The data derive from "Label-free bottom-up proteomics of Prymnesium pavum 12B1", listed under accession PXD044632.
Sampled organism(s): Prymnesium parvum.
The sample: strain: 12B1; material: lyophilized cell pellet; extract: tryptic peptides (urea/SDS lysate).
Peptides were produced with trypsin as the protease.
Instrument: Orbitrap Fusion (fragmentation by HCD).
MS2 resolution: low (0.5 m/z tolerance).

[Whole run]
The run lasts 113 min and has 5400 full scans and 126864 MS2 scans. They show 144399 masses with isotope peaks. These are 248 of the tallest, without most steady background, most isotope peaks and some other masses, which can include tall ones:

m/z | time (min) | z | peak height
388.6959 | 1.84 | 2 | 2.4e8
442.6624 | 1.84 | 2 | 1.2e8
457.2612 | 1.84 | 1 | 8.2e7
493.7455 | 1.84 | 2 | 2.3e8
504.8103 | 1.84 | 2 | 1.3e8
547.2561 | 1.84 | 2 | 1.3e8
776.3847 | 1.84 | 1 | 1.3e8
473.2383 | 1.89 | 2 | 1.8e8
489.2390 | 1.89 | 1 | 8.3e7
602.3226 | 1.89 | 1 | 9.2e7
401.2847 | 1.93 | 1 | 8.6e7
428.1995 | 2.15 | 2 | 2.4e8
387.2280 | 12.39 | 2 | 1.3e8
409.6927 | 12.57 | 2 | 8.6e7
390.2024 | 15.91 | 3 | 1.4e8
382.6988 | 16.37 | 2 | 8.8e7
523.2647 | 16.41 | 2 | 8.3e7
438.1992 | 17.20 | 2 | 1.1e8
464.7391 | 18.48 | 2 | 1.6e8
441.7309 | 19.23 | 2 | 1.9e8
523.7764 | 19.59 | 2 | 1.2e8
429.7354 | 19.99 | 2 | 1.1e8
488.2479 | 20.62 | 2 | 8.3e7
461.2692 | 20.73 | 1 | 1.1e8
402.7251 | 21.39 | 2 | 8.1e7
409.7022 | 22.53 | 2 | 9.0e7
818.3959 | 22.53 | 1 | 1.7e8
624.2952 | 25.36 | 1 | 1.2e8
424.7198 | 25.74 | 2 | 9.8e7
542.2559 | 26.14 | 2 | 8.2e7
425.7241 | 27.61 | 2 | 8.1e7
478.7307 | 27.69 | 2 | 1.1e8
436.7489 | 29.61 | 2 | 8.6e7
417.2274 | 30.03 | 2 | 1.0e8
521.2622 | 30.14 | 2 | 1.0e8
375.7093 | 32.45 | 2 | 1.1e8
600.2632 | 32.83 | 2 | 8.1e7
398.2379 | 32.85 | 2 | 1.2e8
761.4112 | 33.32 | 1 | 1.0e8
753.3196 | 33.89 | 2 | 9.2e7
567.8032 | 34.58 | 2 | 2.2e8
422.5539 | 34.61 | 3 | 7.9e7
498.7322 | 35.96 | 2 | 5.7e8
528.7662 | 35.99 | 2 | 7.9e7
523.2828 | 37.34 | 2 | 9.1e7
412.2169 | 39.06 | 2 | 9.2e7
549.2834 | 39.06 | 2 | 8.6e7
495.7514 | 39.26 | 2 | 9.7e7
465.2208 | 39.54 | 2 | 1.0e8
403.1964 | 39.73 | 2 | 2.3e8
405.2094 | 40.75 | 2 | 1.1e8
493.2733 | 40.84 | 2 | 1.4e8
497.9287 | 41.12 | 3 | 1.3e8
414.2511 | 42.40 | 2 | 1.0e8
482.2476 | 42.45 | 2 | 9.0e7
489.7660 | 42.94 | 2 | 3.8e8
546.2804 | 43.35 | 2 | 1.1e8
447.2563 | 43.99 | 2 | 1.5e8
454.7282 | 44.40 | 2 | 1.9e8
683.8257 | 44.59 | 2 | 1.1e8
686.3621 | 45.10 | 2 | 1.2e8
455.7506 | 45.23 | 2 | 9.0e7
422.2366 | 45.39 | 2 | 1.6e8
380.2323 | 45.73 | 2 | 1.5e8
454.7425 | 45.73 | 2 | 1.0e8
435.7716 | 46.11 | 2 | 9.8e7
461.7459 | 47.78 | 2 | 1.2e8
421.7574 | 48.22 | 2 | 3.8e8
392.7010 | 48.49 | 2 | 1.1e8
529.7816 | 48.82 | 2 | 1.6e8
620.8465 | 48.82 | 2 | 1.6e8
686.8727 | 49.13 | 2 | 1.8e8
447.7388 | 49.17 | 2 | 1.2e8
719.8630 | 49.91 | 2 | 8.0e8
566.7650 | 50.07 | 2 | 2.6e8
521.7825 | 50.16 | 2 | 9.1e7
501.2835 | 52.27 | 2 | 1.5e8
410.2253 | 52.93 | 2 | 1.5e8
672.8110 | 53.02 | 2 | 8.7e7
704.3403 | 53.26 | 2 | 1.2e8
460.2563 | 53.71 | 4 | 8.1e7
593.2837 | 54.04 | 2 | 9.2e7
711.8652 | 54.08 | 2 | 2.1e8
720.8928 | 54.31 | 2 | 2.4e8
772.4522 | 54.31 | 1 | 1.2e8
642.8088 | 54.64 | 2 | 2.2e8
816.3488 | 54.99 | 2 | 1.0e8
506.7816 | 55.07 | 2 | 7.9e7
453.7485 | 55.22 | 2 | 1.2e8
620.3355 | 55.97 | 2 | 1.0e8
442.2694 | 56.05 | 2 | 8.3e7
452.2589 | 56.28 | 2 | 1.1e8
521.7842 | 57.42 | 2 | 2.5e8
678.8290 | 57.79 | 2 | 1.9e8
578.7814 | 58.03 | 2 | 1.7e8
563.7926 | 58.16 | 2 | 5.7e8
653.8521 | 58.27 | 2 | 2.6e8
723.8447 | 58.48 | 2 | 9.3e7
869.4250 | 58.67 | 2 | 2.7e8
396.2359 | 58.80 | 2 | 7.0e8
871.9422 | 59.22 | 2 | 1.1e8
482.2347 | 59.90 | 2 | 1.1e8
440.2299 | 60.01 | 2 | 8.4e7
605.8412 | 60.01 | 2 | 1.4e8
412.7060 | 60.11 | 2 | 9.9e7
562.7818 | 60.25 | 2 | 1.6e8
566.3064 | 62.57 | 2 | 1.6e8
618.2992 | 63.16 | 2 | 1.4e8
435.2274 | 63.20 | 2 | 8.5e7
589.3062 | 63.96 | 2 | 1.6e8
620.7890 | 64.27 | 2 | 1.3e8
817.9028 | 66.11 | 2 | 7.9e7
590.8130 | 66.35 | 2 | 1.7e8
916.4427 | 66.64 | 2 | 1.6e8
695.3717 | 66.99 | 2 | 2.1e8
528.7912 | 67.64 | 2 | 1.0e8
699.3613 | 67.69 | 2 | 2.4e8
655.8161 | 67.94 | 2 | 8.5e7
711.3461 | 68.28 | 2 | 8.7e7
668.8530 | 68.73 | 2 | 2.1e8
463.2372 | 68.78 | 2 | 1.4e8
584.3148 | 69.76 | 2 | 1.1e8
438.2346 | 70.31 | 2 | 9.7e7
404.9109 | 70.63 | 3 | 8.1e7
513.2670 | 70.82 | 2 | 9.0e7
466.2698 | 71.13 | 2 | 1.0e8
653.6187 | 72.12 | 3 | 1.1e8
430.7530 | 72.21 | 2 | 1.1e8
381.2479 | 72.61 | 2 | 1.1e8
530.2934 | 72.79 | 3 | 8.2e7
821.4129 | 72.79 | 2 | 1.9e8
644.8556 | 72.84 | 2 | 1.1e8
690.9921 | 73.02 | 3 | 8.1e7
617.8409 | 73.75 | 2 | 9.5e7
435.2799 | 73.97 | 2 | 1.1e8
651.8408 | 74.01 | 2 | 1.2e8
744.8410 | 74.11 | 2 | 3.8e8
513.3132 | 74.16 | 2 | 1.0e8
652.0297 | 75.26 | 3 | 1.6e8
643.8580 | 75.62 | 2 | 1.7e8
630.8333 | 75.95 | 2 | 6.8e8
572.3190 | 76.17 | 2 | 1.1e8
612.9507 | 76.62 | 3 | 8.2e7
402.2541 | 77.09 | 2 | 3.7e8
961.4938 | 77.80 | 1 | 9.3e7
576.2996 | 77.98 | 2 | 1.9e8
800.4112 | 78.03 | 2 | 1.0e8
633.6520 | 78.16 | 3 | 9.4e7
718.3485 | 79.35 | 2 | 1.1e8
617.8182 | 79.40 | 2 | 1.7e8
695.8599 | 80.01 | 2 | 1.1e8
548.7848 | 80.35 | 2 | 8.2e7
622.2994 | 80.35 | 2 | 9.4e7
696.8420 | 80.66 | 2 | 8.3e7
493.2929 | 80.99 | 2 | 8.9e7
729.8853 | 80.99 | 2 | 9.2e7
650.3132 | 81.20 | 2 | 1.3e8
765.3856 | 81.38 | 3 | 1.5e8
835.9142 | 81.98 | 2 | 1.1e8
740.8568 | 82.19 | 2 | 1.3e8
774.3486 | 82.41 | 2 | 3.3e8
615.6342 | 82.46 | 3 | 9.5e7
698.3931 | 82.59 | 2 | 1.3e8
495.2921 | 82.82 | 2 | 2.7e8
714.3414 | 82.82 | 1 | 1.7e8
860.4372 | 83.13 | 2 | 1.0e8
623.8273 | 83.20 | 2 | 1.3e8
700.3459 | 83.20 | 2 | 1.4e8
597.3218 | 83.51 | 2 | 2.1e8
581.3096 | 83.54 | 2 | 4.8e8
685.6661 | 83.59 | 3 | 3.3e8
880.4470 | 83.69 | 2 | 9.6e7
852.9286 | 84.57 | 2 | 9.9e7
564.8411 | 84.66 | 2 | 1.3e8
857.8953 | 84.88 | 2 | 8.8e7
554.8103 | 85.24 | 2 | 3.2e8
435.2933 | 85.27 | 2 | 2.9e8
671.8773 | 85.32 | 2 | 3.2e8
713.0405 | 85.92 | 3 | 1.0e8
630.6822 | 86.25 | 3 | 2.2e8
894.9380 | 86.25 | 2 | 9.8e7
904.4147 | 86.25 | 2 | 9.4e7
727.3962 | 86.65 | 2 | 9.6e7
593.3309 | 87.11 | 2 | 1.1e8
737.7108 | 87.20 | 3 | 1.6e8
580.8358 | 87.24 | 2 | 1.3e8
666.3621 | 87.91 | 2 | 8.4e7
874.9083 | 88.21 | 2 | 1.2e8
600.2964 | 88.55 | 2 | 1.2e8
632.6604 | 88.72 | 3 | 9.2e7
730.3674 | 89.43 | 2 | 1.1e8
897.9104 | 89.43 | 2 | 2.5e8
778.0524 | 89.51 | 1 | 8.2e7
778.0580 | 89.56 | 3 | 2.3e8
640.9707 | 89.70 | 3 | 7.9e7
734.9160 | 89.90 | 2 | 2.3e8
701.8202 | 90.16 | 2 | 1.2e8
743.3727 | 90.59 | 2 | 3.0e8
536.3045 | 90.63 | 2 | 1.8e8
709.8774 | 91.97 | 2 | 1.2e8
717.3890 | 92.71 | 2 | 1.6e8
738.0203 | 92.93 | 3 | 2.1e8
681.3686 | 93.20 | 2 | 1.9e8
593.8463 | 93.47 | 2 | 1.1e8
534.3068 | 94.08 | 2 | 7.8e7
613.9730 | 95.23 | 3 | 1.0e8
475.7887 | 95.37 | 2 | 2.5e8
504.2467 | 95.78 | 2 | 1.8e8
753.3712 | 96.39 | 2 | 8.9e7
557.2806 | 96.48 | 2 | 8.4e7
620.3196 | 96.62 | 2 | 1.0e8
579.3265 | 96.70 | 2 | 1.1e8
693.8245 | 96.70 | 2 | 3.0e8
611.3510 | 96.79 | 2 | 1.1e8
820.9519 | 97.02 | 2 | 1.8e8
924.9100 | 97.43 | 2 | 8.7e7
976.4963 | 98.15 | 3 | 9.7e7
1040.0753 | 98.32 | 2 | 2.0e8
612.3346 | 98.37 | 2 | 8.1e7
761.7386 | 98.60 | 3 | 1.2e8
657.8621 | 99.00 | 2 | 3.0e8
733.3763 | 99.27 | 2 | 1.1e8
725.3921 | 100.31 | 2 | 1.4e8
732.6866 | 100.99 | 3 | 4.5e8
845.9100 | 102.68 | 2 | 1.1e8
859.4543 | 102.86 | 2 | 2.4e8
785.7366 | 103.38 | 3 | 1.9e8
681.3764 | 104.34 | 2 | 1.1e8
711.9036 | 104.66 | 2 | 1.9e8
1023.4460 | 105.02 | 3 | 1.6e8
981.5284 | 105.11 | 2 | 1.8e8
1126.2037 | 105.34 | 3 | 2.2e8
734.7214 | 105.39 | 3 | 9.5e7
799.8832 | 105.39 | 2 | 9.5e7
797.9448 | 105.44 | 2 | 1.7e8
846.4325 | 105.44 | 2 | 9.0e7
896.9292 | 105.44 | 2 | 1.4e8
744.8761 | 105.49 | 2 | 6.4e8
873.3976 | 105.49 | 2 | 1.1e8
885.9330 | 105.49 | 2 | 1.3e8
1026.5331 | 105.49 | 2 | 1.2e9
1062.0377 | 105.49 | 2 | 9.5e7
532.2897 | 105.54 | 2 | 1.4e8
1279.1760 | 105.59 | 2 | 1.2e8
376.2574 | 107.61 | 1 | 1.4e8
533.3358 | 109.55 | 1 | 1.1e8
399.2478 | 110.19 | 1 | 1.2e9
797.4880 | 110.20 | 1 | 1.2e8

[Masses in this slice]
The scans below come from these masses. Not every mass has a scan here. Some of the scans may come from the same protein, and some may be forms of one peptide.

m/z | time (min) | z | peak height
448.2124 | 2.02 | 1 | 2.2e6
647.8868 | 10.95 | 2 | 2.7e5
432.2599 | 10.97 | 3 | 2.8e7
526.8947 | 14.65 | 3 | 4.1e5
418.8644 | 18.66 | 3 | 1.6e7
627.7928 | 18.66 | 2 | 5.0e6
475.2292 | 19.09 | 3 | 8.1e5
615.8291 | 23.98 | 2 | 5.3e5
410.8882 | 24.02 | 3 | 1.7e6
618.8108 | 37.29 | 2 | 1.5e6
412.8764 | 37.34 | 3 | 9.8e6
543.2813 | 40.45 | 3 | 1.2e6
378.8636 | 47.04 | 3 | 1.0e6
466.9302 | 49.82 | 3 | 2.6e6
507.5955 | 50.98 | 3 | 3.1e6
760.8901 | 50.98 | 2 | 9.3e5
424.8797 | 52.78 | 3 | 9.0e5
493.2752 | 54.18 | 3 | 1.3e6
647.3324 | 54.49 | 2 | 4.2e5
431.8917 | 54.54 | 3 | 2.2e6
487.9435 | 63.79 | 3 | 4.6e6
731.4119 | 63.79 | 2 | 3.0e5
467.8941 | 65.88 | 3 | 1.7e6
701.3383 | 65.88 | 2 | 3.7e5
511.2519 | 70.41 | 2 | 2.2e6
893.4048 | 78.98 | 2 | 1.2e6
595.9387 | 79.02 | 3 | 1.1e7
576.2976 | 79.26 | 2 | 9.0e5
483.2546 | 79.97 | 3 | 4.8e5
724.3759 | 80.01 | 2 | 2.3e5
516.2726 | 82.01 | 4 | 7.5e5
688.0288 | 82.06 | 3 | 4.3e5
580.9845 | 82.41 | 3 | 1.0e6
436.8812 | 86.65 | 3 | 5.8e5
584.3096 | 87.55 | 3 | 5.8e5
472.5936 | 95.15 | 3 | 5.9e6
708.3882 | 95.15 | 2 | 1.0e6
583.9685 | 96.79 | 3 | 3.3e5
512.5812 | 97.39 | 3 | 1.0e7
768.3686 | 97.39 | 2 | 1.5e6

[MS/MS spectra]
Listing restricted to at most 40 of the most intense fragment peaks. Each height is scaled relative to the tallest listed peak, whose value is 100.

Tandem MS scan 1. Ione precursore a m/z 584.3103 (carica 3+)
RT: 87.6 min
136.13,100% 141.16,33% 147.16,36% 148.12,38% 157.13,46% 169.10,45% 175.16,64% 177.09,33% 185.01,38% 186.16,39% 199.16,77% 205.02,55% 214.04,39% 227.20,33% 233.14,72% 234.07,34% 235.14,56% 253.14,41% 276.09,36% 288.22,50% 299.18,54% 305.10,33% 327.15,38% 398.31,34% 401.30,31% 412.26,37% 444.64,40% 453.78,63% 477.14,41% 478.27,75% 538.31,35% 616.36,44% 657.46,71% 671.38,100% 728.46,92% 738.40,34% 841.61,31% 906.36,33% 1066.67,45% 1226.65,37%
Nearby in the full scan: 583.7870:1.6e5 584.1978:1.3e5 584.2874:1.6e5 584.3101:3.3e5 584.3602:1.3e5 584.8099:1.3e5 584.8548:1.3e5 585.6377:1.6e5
Candidates:
- LLNALC[Carbamidomethyl]NEDGIHILR	confident
Fragment assignments:
a2: 199.16
y1: 175.16
y2: 288.22
y1-H2O: 157.13
y9: 1066.67
y8++: 477.14
b4 or y7++: 412.26
y10: 1226.65
y4: 538.31
b2: 227.20
y3: 401.30

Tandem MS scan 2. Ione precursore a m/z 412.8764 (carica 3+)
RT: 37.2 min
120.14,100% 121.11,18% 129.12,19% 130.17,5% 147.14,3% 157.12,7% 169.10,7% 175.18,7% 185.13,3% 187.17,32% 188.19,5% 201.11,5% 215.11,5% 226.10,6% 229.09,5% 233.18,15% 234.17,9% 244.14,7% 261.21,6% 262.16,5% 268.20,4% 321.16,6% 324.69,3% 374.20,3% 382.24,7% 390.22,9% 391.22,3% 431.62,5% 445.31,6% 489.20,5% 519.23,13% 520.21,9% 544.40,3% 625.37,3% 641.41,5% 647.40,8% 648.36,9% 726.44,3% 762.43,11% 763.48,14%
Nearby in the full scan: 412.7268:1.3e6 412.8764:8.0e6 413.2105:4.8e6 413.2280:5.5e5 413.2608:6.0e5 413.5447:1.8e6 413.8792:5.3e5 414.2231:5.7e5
Candidates:
- FLDVDKEQSR	confident
Fragment assignments:
F immonium: 120.14
a2: 233.18
y4: 519.23
y6: 762.43
y3: 390.22
y5: 647.40
y1-H2O: 157.12
y1: 175.18
b2: 261.21

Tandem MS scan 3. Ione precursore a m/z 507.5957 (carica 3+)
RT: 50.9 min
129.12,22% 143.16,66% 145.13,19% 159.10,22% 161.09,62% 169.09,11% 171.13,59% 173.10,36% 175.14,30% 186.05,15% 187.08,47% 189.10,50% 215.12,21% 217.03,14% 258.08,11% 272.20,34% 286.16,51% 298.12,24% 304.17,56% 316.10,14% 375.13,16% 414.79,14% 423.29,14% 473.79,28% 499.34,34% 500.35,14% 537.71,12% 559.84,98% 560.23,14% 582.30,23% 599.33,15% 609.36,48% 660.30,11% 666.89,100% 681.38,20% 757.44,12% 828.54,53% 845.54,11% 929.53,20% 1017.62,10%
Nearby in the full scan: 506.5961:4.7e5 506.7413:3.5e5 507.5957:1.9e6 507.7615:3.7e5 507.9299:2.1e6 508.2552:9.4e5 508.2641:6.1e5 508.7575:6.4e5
Candidates:
- STDVTATFVNGRPR	confident
Fragment assignments:
y12++: 666.89
y10++: 559.84
a2: 161.09
b2-H2O: 171.13
b3: 304.17
b3-H2O: 286.16
b2: 189.10
y11++: 609.36
y2: 272.20
y1: 175.14
y8++: 473.79
y5-NH3: 582.30
y6-NH3: 681.38
y8-NH3: 929.53
a4: 375.13
y5: 599.33
y7++: 423.29
y7: 845.54
y9: 1017.62

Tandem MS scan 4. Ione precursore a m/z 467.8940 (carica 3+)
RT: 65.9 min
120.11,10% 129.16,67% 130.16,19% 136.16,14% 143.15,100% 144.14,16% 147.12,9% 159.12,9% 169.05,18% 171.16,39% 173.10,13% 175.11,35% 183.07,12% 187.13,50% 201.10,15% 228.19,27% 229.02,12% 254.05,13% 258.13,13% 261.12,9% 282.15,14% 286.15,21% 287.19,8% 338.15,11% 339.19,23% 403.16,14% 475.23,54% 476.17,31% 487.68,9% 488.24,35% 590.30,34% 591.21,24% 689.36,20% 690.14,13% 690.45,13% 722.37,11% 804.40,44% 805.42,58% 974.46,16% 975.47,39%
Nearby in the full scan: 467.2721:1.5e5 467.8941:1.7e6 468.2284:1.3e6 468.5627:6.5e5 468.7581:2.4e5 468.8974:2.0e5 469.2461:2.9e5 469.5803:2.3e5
Candidates:
- GAEGLGLDVDHYR	confident
Fragment assignments:
b2: 129.16
y3: 475.23
y6: 804.40
y1: 175.11
y8++: 488.24
y4: 590.30
y5: 689.36
y8: 974.46
y6++: 403.16
Y immonium: 136.16
b3: 258.13
y2: 338.15

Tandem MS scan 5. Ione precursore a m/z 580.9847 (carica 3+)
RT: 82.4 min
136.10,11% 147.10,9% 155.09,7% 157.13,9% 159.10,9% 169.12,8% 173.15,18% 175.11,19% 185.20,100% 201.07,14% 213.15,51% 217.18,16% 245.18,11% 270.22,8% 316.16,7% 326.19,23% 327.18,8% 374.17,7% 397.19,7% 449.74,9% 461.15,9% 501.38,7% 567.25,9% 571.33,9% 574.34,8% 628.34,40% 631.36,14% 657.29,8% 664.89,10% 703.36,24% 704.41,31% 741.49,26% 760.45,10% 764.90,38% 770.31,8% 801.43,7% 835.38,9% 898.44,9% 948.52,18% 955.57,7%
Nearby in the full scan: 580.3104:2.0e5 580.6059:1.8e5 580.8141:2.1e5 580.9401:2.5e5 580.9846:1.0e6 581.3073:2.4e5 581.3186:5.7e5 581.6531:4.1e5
Candidates:
- VISLDEETLLGGPNKR	confident
Fragment assignments:
a2: 185.20
b2: 213.15
y6: 628.34
y14++: 764.90
y7: 741.49
y1: 175.11
y12++: 664.89
y1-H2O: 157.13
y5: 571.33
b6: 657.29
y9: 955.57

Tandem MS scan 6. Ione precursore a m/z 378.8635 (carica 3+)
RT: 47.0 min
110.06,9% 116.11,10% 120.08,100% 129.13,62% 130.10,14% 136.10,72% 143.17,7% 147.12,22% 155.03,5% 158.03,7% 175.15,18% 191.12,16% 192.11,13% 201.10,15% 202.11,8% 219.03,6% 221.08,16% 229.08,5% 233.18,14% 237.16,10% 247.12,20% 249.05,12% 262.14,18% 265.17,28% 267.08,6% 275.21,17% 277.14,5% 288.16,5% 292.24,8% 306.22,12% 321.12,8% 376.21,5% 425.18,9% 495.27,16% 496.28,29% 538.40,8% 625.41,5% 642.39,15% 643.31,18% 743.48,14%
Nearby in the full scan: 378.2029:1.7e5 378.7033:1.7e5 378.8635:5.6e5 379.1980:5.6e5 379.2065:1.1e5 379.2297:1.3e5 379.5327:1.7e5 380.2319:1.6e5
Candidates: no confident match

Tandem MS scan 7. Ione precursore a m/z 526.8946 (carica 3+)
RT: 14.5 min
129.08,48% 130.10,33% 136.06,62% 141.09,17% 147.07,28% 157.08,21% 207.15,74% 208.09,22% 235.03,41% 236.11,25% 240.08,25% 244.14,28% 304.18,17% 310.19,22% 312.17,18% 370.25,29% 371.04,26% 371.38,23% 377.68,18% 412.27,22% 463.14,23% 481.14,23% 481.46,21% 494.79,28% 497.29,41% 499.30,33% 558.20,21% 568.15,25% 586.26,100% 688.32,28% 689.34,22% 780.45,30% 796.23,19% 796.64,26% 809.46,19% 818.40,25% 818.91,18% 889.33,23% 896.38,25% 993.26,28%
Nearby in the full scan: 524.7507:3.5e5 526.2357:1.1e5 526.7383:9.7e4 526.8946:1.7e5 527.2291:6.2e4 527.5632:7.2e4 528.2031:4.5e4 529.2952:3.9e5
Candidates:
- RPSASSPC[Carbamidomethyl]EC[Carbamidomethyl]HYK	confident
Fragment assignments:
b6: 586.26
Y immonium: 136.06
a1 or y1-H2O: 129.08
y7++: 497.29
b5: 499.30
y1: 147.07
y7: 993.26
y6: 896.38
b5-H2O: 481.14
y2: 310.19
b4: 412.27
y4++: 304.18

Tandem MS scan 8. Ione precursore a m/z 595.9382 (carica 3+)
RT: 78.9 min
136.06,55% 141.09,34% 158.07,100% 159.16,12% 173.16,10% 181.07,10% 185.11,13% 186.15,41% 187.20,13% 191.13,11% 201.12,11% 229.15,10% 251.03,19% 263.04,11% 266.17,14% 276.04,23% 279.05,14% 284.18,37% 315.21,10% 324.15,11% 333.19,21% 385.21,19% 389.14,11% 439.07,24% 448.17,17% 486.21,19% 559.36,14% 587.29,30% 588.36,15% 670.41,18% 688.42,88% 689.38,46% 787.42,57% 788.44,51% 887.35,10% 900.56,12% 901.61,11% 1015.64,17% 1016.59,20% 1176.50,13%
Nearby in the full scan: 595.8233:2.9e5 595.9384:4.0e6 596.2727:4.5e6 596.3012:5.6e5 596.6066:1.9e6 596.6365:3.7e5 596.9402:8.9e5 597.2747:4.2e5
Candidates:
- NAFDYC[Carbamidomethyl]DIVTTTTHK	confident
Fragment assignments:
a2: 158.07
y6: 688.42
y7: 787.42
Y immonium: 136.06
y6 isotope: 689.38
b2: 186.15
y2: 284.18
y5: 587.29
b3: 333.19
y3: 385.21
y4: 486.21
b4: 448.17
y9: 1015.64
y2-H2O: 266.17
y8: 900.56
b3-H2O: 315.21

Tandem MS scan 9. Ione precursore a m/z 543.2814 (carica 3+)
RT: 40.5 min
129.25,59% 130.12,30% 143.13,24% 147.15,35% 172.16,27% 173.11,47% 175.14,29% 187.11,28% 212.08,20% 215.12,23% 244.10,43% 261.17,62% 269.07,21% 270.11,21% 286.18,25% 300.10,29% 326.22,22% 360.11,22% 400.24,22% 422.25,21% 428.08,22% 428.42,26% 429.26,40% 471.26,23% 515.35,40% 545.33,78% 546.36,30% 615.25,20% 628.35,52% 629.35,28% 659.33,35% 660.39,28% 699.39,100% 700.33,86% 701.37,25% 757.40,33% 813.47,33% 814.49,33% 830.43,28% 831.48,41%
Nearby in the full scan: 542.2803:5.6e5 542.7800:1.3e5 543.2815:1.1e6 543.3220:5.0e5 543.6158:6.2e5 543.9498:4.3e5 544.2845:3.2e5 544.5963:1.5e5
Candidates:
- DGVKDIAVGNNGQVNK	confident
Fragment assignments:
b7: 699.39
y5: 545.33
y2: 261.17
b6: 628.35
b2: 173.11
a3: 244.10
b5: 515.35
y1: 147.15
y6: 659.33
y15++: 757.40
y5 isotope: 546.36
b6 isotope: 629.35
y8: 830.43
b9++: 428.42
y4-NH3: 471.26
y3: 360.11
b4: 400.24
y12++: 615.25

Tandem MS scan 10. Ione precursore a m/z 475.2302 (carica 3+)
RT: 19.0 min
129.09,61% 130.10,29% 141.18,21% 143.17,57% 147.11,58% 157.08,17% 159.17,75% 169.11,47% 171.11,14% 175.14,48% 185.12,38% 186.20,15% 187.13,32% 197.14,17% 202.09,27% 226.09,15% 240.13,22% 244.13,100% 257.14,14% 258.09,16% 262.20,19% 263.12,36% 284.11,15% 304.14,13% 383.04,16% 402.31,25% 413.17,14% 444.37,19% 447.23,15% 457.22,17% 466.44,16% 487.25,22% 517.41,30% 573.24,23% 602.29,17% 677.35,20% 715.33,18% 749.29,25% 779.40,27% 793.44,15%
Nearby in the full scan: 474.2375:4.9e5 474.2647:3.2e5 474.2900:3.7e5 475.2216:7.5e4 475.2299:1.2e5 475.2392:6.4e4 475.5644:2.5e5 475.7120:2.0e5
Candidates:
- DAPVSHDEQVAQK	confident
Fragment assignments:
a2: 159.17
y1-H2O: 129.09
y1: 147.11
b2-H2O: 169.11
b2: 187.13
y5: 573.24
y2-NH3: 258.09
b4: 383.04
b3: 284.11
y2-H2O: 257.14
b6++: 304.14

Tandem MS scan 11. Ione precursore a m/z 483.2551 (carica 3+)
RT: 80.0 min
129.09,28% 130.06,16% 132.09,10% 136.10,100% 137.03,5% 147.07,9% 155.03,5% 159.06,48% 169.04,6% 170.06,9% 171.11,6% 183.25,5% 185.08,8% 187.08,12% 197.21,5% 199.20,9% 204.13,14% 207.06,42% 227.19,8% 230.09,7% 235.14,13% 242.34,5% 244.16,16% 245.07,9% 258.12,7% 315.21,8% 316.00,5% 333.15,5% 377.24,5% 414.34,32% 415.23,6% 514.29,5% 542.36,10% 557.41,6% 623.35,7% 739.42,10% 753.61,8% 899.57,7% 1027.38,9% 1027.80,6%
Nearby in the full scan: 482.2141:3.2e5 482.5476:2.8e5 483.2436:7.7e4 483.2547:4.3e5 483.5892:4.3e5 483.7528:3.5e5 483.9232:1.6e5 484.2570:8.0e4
Candidates:
- YAWGADELKPLGK	confident
Fragment assignments:
Y immonium: 136.10
W immonium: 159.06
a2: 207.06
y4: 414.34
y1-H2O: 129.09
y2: 204.13
b2: 235.14
y2-NH3: 187.08
y5: 542.36
y1: 147.07
y8: 899.57
y4 isotope: 415.23
b10-H2O++: 557.41
y10++: 514.29

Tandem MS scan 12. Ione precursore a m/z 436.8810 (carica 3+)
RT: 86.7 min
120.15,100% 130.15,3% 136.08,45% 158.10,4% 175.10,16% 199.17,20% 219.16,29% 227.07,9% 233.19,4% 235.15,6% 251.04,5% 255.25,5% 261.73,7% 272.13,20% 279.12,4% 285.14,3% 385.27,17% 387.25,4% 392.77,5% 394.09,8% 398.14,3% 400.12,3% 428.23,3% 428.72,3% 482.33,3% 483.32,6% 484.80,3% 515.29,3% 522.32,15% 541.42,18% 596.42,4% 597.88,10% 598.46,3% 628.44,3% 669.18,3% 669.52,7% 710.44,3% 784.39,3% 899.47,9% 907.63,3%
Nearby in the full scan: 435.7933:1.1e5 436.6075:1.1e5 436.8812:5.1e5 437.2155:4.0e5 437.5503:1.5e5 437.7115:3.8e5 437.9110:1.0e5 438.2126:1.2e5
Candidates:
- FVYDDFHLPR	confident
Fragment assignments:
F immonium: 120.15
Y immonium: 136.08
a2: 219.16
y2: 272.13
y3: 385.27
y1: 175.10
y4: 522.32
y7: 899.47
b6++: 394.09
y5: 669.52
y4++: 261.73
y6++: 392.77
y1-NH3: 158.10
y6: 784.39

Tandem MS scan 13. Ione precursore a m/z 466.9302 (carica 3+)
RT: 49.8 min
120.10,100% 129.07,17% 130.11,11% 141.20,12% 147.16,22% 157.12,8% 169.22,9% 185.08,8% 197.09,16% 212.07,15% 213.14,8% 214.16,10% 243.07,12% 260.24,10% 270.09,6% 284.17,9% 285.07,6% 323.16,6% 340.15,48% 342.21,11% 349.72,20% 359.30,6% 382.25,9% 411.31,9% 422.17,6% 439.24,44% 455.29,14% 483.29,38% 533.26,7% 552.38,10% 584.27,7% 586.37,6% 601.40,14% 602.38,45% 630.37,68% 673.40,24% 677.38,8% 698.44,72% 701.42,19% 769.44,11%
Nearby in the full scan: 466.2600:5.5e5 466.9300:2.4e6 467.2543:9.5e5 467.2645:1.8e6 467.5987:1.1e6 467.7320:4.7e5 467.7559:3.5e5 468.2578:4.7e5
Candidates:
- GRPATFAPNQVIK	confident
Fragment assignments:
F immonium: 120.10
y6: 698.44
b6: 630.37
b5: 483.29
y1: 147.16
y6++: 349.72
b7: 701.42
y1-H2O: 129.07
b2-NH3: 197.09
y5: 601.40
a5: 455.29
y7: 769.44
b7-H2O++ or y3-NH3: 342.21
y2: 260.24
b2: 214.16
b4: 382.25
y3: 359.30

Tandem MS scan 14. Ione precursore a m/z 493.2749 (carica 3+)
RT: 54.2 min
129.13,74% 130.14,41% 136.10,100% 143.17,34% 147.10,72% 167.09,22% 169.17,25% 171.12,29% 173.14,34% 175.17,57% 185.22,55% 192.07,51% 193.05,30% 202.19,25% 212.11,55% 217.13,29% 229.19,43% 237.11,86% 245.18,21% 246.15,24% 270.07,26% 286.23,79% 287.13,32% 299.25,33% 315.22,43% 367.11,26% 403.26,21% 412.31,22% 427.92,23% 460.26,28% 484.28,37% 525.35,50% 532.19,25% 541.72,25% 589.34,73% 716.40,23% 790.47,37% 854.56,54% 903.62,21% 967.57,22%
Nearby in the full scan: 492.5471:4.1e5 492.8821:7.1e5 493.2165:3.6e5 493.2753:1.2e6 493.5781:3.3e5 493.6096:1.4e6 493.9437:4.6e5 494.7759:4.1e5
Candidates:
- VPNSLIGAHPM[Oxidation]VVK	fairly confident
Fragment assignments:
y1-H2O: 129.13
y5: 589.34
y1: 147.10
y8: 854.56
y9++: 484.28
y3++: 173.14
y13+++: 460.26
a2: 169.17
y2: 246.15
y8++: 427.92
y9: 967.57

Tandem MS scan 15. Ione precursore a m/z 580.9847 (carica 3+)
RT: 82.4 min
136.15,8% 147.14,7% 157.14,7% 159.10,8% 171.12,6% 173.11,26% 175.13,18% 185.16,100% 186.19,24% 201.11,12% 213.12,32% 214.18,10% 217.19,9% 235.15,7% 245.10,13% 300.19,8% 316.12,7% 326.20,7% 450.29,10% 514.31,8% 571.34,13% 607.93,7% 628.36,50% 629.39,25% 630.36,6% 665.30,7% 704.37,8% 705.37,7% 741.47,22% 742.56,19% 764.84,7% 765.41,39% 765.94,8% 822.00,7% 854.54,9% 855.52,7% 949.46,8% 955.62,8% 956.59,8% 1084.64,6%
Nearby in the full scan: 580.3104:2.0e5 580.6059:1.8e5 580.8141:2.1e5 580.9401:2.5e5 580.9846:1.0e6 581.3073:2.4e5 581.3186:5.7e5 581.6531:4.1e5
Same precursor as scan 5 and at about the same time. The peaks in common include that scan's b2, y1, y5, y6, y7, y9 and y14++.
Candidates:
- VISLDEETLLGGPNKR	confident
Fragment assignments:
a2: 185.16
y6: 628.36
b2: 213.12
y7: 741.47
y1: 175.13
y5: 571.34
y8: 854.54
y9: 955.62
b3: 300.19
y4: 514.31
y1-H2O: 157.14
y14++: 764.84
y10: 1084.64

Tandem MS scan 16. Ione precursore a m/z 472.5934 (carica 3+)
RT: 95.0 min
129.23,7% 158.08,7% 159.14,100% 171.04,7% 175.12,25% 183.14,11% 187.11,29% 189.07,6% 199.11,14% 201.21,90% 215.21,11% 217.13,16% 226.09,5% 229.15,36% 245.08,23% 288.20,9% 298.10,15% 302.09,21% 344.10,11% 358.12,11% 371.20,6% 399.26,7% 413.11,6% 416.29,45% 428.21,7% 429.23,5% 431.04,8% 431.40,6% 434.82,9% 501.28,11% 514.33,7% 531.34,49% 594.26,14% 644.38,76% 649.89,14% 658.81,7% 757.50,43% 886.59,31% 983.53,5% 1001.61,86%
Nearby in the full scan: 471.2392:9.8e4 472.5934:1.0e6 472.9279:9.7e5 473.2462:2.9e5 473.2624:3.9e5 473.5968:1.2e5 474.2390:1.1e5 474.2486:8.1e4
Candidates:
- VESVDELIDKLR	confident
Fragment assignments:
a2: 201.21
y8: 1001.61
y5: 644.38
y4: 531.34
y3: 416.29
y6: 757.50
b2: 229.15
y7: 886.59
y1: 175.12
b3-H2O: 298.10
y10++: 594.26
y11-H2O++: 649.89
y2: 288.20
y11++: 658.81
y3-NH3: 399.26
y4-NH3: 514.33
y1-NH3: 158.08
y8-H2O: 983.53

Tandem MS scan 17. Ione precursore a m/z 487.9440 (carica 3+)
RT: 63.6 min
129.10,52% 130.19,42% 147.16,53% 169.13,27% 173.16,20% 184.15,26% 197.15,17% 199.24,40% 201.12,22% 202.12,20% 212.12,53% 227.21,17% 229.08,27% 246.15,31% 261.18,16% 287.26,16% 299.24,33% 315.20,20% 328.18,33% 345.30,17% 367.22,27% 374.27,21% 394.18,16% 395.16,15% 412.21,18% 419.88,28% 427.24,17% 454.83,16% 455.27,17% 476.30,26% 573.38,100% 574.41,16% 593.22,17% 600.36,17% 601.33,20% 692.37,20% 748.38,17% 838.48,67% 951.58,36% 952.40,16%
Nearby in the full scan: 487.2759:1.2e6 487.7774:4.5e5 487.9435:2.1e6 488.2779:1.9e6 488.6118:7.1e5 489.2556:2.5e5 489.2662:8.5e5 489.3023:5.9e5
Compared with scan 14, the neutral mass is about 15.99 Da lighter. The peaks in common include scan 14's y1, y2 and y3++. Moved by the same mass, divided by the ion's charge: that scan's y5 to 573.38, y8 to 838.48, y8++ to 419.88, y9 to 951.58, y13+++ to 455.27.
Candidates:
- VPNSLIGAHPMVVK	confident
Fragment assignments:
y5: 573.38
y8: 838.48
y1: 147.16
y1-H2O: 129.10
y9: 951.58
y2: 246.15
y8++: 419.88
a2: 169.13
y4: 476.30
y3++: 173.16
y6-H2O: 692.37
y13+++: 455.27
b2: 197.15
y3: 345.30
y5 isotope: 574.41
y7+++: 261.18
y5++: 287.26
y9 isotope: 952.40

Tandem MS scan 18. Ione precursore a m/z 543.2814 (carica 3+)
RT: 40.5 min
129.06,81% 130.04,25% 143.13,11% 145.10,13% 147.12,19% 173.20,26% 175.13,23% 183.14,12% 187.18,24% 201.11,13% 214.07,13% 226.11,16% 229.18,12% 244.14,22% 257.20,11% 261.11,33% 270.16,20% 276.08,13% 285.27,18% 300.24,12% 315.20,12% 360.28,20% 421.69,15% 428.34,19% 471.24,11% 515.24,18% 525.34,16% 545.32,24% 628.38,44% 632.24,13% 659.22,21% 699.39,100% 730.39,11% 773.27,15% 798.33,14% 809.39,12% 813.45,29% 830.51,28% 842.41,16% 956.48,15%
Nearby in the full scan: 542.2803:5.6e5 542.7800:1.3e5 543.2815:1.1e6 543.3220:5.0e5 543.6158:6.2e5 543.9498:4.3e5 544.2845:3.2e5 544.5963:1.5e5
The same precursor as scan 9 and at about the same time. Shared peaks include that scan's b7, b9++, y1, y2, y3, y5, y6 and y8.
Candidates:
- DGVKDIAVGNNGQVNK	confident
Fragment assignments:
b7: 699.39
y1-H2O: 129.06
b6: 628.38
y2: 261.11
y8: 830.51
b2: 173.20
y5: 545.32
a3 or y2-NH3: 244.14
y6: 659.22
y3: 360.28
b9++: 428.34
y1: 147.12
b5: 515.24
y7: 773.27
b8: 798.33
b4++: 201.11
a2: 145.10
y4-NH3: 471.24

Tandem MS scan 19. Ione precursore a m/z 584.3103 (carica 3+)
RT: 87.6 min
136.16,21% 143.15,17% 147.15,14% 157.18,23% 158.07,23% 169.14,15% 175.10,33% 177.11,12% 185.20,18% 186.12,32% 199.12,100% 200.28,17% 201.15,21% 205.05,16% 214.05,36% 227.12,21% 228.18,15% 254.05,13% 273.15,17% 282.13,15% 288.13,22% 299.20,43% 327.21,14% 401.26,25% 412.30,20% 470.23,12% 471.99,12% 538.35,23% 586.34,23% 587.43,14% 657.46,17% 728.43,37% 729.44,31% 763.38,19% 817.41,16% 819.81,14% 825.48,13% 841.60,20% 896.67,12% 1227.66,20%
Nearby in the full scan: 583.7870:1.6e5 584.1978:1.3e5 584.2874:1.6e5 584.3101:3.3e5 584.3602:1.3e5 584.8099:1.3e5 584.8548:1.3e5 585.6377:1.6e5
Same precursor as scan 1 and at about the same time. Shared peaks include scan 1's b2, y1, y2, y3 and y4.
Candidates:
- LLNALC[Carbamidomethyl]NEDGIHILR	confident
Fragment assignments:
a2: 199.12
y1: 175.10
y3: 401.26
y4: 538.35
y1-NH3: 158.07
y1-H2O: 157.18
y2: 288.13
y3++: 201.15
b2: 227.12
b4 or y7++: 412.30
y14++: 819.81

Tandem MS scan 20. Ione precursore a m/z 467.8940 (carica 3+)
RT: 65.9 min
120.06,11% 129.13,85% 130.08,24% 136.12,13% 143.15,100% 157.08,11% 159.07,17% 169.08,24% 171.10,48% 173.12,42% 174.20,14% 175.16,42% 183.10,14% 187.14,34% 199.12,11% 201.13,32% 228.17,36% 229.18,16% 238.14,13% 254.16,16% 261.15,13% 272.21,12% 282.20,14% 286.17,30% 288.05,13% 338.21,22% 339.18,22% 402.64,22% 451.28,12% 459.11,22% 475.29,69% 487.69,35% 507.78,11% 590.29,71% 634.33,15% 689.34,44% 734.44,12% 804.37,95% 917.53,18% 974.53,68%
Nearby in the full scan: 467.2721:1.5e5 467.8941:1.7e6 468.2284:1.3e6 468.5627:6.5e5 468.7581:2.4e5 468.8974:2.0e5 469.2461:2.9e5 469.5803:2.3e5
The same precursor as scan 4 and at about the same time. Shared peaks include scan 4's b2, y1, y2, y3, y4, y5, y6 and y8.
Candidates:
- GAEGLGLDVDHYR	confident
Fragment assignments:
y6: 804.37
b2: 129.13
y4: 590.29
y3: 475.29
y8: 974.53
y5: 689.34
y1: 175.16
y8++: 487.69
y7++: 459.11
y2: 338.21
y6++: 402.64
y7: 917.53
Y immonium: 136.12
y3++: 238.14
y1-H2O: 157.08

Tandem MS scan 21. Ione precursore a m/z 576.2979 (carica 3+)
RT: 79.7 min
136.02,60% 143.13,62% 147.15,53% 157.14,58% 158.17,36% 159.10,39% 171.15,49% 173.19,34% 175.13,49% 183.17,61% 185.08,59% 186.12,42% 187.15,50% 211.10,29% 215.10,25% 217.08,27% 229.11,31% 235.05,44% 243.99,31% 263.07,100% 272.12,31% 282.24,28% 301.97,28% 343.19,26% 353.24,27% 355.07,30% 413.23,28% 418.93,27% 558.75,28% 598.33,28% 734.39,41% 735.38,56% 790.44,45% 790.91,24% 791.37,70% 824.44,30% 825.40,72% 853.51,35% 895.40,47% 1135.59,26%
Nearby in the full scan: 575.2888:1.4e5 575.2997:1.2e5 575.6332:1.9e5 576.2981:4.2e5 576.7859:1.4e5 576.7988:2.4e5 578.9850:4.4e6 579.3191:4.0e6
Candidates:
- SPSSYAPLAAALSHGAAR	fairly confident
Fragment assignments:
Y immonium: 136.02
b2: 185.08
a2 or y1-H2O: 157.14
y1: 175.13
y3++: 159.10
y9: 853.51
b3: 272.12
a3: 243.99
y12-H2O++: 558.75
y6: 598.33

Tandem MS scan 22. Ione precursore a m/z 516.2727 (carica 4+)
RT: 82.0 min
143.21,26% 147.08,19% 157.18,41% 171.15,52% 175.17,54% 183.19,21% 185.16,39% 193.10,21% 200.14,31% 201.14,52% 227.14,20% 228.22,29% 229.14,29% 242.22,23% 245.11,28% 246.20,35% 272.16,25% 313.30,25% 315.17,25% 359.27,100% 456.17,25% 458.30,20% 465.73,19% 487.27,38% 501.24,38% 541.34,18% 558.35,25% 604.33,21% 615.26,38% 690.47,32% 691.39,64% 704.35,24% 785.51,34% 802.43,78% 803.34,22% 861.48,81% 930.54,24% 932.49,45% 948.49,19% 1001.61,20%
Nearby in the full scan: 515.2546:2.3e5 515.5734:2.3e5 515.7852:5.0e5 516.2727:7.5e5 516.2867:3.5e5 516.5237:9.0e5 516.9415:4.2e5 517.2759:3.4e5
Candidates:
- LKELGYEDIAKDEAQLAR	confident
Fragment assignments:
y3: 359.27
y7: 802.43
y1: 175.17
y1-H2O: 157.18
y4: 487.27
y11++: 615.26
y9++: 501.24
y2: 246.20
y2-NH3: 229.14
y2-H2O: 228.22
y5: 558.35
b6: 704.35
y8: 930.54
b2: 242.22
y7 isotope: 803.34
y9: 1001.61
y8++ or b8-H2O++: 465.73
b8: 948.49
b5: 541.34

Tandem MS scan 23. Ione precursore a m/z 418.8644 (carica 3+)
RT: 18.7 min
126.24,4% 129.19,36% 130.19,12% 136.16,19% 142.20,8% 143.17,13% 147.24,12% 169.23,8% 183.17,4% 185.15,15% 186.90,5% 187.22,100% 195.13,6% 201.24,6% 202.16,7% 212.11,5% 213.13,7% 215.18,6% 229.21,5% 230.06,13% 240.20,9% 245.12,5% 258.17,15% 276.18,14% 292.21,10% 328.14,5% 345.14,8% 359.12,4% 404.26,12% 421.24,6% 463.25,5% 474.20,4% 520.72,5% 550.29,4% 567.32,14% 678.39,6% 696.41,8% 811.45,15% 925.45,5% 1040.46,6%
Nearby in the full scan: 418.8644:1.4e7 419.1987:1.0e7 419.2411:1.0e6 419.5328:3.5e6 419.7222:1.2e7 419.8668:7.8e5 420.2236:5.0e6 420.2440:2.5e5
Candidates:
- TLDNDEYKEK	confident
Fragment assignments:
a2: 187.22
y1-H2O: 129.19
Y immonium: 136.16
y2-H2O: 258.17
y6: 811.45
y4: 567.32
y2: 276.18
y1: 147.24
y3: 404.26
y5: 696.41
y5-H2O: 678.39
y8: 1040.46
b2: 215.18
y8++: 520.72
y7: 925.45
y7++: 463.25
y4-NH3: 550.29

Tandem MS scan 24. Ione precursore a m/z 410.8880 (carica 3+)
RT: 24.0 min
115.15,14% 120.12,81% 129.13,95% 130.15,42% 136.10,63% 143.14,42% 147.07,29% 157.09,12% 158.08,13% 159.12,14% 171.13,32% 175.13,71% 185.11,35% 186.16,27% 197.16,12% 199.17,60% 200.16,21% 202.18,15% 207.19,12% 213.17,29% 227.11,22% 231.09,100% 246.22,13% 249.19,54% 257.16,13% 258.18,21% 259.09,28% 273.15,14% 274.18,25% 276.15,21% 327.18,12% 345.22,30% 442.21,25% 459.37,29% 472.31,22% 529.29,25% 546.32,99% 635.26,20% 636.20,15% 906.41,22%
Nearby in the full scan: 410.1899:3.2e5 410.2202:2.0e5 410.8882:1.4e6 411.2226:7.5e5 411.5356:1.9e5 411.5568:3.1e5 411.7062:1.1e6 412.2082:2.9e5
Candidates:
- ILVAAKDDEEK	fairly confident
Fragment assignments:
y1-H2O: 129.13
a2: 199.17
y1: 147.07
y2-NH3: 259.09
b2: 227.11
y2: 276.15
y2-H2O: 258.18
y5: 635.26

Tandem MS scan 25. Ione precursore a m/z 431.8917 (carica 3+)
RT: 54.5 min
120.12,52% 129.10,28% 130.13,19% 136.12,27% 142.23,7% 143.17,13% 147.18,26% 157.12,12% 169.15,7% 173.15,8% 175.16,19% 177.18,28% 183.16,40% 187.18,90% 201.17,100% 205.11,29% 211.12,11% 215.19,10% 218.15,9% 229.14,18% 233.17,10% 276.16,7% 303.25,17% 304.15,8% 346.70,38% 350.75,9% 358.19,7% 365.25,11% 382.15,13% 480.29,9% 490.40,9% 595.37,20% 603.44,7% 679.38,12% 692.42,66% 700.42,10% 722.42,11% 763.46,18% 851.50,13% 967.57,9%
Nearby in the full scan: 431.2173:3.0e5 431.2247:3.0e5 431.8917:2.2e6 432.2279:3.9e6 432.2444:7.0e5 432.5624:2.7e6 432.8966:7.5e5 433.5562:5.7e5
Candidates:
- TLDLENKDFAK	confident
Fragment assignments:
y2-NH3: 201.17
a2: 187.18
F immonium: 120.12
y3++: 183.16
y1-H2O: 129.10
y1: 147.18
y7: 851.50
y3: 365.25
y6: 722.42
b2: 215.19
y2: 218.15
y4: 480.29

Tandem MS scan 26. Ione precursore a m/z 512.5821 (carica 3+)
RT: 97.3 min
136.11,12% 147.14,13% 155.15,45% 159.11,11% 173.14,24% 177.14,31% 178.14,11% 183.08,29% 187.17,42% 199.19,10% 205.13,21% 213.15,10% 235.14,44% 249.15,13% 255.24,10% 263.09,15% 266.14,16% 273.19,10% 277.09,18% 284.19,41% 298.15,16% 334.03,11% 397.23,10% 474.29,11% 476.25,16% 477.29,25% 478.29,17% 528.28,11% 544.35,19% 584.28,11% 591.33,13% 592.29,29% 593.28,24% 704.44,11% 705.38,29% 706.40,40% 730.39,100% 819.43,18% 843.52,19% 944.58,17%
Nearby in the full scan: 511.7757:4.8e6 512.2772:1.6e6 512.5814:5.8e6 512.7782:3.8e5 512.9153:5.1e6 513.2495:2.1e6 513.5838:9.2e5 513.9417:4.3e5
Candidates:
- EADFETIGEFLHK	confident
Fragment assignments:
y6: 730.39
y2: 284.19
b5: 592.29
b2-H2O: 183.08
a2: 173.14
y7: 843.52
y4: 544.35
y8: 944.58
y2-H2O: 266.14
b3-H2O: 298.15
y1: 147.14
y9-H2O++: 528.28
y3: 397.23
y3++: 199.19

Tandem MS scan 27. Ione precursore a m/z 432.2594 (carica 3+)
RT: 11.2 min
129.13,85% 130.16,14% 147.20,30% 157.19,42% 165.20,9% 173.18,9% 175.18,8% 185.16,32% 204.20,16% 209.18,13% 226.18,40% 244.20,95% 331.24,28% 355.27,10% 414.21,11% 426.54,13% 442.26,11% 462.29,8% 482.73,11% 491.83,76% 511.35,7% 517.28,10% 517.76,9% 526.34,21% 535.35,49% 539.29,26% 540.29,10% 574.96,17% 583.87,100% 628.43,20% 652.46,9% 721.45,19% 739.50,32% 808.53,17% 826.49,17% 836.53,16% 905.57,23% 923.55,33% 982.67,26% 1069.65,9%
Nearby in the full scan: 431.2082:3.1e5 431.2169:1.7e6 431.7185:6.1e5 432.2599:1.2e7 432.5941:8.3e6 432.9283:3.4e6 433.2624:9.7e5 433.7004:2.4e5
Candidates:
- ALKLASHSRGVR	confident
Fragment assignments:
y4++: 244.20
y9++: 491.83
a2 or b3++: 157.19
b2: 185.16
y3: 331.24
y9: 982.67
b7: 721.45
b8: 808.53
b9++ or y9-H2O++: 482.73
y1: 175.18
b10++: 511.35

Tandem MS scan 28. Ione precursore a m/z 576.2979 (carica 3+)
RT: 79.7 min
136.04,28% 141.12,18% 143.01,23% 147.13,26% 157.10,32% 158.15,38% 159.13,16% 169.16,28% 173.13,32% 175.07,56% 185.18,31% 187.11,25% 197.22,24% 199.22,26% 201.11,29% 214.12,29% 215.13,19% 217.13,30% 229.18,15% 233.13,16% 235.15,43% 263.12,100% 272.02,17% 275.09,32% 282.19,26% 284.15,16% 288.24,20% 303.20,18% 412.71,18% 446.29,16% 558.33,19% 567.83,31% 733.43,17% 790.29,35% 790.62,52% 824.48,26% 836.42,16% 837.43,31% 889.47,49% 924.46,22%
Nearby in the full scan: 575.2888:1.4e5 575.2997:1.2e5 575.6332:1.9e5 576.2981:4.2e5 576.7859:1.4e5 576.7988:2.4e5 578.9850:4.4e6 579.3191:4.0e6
Same precursor as scan 21 and at about the same time. Recurring here: that scan's b2, b3 and y1.
Candidates:
- SPSSYAPLAAALSHGAAR	fairly confident
Fragment assignments:
y1: 175.07
a2 or y1-H2O: 157.10
b2: 185.18
y12++: 567.83
Y immonium: 136.04
y10: 924.46
b3: 272.02
y9-NH3: 836.42
y2-NH3: 229.18

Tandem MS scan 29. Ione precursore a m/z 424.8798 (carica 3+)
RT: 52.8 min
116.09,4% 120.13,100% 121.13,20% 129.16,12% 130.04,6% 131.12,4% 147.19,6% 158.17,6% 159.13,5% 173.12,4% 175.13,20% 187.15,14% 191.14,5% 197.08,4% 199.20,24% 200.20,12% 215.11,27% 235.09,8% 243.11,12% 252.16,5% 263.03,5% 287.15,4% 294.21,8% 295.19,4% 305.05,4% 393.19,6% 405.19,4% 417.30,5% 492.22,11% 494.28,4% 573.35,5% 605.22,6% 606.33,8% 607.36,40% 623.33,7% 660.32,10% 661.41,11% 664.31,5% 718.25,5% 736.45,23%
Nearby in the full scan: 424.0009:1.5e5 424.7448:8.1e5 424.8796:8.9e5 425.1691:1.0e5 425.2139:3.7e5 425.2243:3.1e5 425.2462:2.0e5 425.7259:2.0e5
Candidates:
- FDVNHSGVLER	fairly confident
Fragment assignments:
F immonium: 120.13
y1: 175.13
y6: 660.32
a2: 235.09
y1-NH3: 158.17
b2: 263.03
y3: 417.30
y5: 573.35

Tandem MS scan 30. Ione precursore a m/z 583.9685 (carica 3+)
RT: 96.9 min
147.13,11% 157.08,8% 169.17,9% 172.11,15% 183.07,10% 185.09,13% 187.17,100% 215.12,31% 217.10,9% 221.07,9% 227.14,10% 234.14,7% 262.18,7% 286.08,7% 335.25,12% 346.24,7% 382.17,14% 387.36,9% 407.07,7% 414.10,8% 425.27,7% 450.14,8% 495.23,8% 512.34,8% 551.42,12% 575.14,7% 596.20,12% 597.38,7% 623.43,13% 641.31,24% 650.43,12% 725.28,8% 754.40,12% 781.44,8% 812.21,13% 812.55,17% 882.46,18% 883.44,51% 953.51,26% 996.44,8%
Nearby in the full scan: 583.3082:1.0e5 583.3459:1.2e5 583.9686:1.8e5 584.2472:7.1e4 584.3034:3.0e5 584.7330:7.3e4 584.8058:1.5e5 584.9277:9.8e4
Candidates:
- QVNGIELIASENFTSK	confident
Fragment assignments:
y8: 883.44
b6: 641.31
b4-NH3: 382.17
b7: 754.40
y5: 596.20
y3: 335.25
y1: 147.13
y2-NH3: 217.10
b5: 512.34
y6: 725.28
b5-NH3: 495.23
y9: 996.44
y2: 234.14
b8-H2O++: 425.27

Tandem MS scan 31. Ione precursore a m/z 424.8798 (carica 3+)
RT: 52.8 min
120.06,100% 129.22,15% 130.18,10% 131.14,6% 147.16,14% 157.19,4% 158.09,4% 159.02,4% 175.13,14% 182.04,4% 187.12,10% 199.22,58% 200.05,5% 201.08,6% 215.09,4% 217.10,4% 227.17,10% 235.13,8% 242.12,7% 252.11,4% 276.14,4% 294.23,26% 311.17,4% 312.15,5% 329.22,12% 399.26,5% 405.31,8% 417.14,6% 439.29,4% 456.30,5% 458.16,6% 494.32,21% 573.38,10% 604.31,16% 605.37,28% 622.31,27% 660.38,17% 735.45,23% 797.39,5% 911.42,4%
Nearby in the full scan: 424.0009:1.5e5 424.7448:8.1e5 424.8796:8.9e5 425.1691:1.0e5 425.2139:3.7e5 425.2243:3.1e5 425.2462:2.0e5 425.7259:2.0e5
The same precursor as scan 29 and at about the same time. Recurring here: that scan's y1, y3, y5 and y6.
Candidates:
- FDVNHSGVLER	confident
Fragment assignments:
F immonium: 120.06
y6: 660.38
y1: 175.13
y5: 573.38
a2: 235.13
y3: 417.14
b4-H2O: 458.16
y8++: 456.30
y7: 797.39
y8: 911.42
y1-H2O: 157.19

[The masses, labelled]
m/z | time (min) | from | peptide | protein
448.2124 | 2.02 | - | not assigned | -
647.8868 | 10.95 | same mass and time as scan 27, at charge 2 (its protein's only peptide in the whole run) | ALKLASHSRGVR | Ion transport domain-containing protein (A0AB34ITA7) (rests on one peptide)
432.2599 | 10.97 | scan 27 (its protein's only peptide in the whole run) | ALKLASHSRGVR | Ion transport domain-containing protein (A0AB34ITA7) (rests on one peptide)
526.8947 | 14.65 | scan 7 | RPSASSPC[Carbamidomethyl]EC[Carbamidomethyl]HYK | peptidylprolyl isomerase (A0AB34IUI5)
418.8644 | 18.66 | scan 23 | TLDNDEYKEK | Serine hydroxymethyltransferase (A0AB34J648)
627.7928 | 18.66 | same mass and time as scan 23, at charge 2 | TLDNDEYKEK | Serine hydroxymethyltransferase (A0AB34J648)
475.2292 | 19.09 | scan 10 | DAPVSHDEQVAQK | Glutamine-dependent NAD(+) synthetase (A0AB34JEL2)
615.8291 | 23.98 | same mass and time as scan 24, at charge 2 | ILVAAKDDEEK | Uncharacterized protein (A0AB34ILZ4)
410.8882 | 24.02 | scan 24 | ILVAAKDDEEK | Uncharacterized protein (A0AB34ILZ4)
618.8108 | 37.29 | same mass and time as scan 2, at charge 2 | FLDVDKEQSR | S1 motif domain-containing protein (A0AB34IJT1)
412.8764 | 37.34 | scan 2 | FLDVDKEQSR | S1 motif domain-containing protein (A0AB34IJT1)
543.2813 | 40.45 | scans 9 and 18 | DGVKDIAVGNNGQVNK | VCBS repeat-containing protein (A0AB34JKC1)
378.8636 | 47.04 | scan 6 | not assigned | -
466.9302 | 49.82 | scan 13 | GRPATFAPNQVIK | peptidylprolyl isomerase (A0AB34IUI5)
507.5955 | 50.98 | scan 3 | STDVTATFVNGRPR | Photosystem II reaction center Psb28 protein (A0AB34K109)
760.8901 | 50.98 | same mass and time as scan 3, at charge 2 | STDVTATFVNGRPR | Photosystem II reaction center Psb28 protein (A0AB34K109)
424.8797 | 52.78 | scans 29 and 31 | FDVNHSGVLER | EF-hand domain-containing protein (A0AB34ILX2)
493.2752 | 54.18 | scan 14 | VPNSLIGAHPM[Oxidation]VVK | SEC63 domain-containing protein (A0AB34K2R6)
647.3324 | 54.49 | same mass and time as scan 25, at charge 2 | TLDLENKDFAK | t-SNARE coiled-coil homology domain-containing protein (A0AB34IDR0)
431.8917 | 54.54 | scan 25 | TLDLENKDFAK | t-SNARE coiled-coil homology domain-containing protein (A0AB34IDR0)
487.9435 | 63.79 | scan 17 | VPNSLIGAHPMVVK | SEC63 domain-containing protein (A0AB34K2R6)
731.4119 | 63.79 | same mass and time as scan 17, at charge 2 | VPNSLIGAHPMVVK | SEC63 domain-containing protein (A0AB34K2R6)
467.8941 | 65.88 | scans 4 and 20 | GAEGLGLDVDHYR | Calmodulin (A0AB34KD48)
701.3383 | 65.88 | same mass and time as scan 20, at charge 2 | GAEGLGLDVDHYR | Calmodulin (A0AB34KD48)
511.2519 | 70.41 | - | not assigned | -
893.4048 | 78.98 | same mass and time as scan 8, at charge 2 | NAFDYC[Carbamidomethyl]DIVTTTTHK | Serine hydroxymethyltransferase (A0AB34J648)
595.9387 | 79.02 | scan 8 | NAFDYC[Carbamidomethyl]DIVTTTTHK | Serine hydroxymethyltransferase (A0AB34J648)
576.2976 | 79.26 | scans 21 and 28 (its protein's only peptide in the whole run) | SPSSYAPLAAALSHGAAR | Phosphatidic acid phosphatase type 2/haloperoxidase domain-containing protein (A0AB34J722) (rests on one peptide)
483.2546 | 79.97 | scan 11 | YAWGADELKPLGK | alpha-1,2-Mannosidase (A0AB34K6S1)
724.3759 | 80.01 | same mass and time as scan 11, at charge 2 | YAWGADELKPLGK | alpha-1,2-Mannosidase (A0AB34K6S1)
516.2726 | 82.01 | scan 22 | LKELGYEDIAKDEAQLAR | 2-isopropylmalate synthase (A0AB34J9P6)
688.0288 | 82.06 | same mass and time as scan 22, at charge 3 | LKELGYEDIAKDEAQLAR | 2-isopropylmalate synthase (A0AB34J9P6)
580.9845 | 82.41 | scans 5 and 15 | VISLDEETLLGGPNKR | SAM domain-containing protein (A0AB34JCZ4)
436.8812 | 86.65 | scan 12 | FVYDDFHLPR | VCBS repeat-containing protein (A0AB34JKC1)
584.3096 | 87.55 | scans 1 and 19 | LLNALC[Carbamidomethyl]NEDGIHILR | Uncharacterized protein (A0AB34IXH0)
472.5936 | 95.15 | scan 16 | VESVDELIDKLR | Electron transfer flavoprotein subunit beta (A0AB34K805)
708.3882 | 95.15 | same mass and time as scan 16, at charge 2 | VESVDELIDKLR | Electron transfer flavoprotein subunit beta (A0AB34K805)
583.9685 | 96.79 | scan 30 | QVNGIELIASENFTSK | Serine hydroxymethyltransferase (A0AB34J648)
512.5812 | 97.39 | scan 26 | EADFETIGEFLHK | Serine hydroxymethyltransferase (A0AB34J648)
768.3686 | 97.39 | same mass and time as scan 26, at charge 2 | EADFETIGEFLHK | Serine hydroxymethyltransferase (A0AB34J648)

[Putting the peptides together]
- Scans 7 and 13: 2 peptides of peptidylprolyl isomerase (AB1Y20_008117, A0AB34IUI5). These scans cover residues 59-71 and 87-99 of its 381 residues.
- Scans 8, 23, 26 and 30: 4 peptides of Serine hydroxymethyltransferase (AB1Y20_004229, A0AB34J648). These scans cover residues 50-65, 249-263, 415-427 and 449-458 of its 478 residues.
- Scans 9, 12 and 18: 2 peptides of VCBS repeat-containing protein (AB1Y20_021665, A0AB34JKC1). These scans cover residues 909-924 and 1281-1290 of its 1540 residues.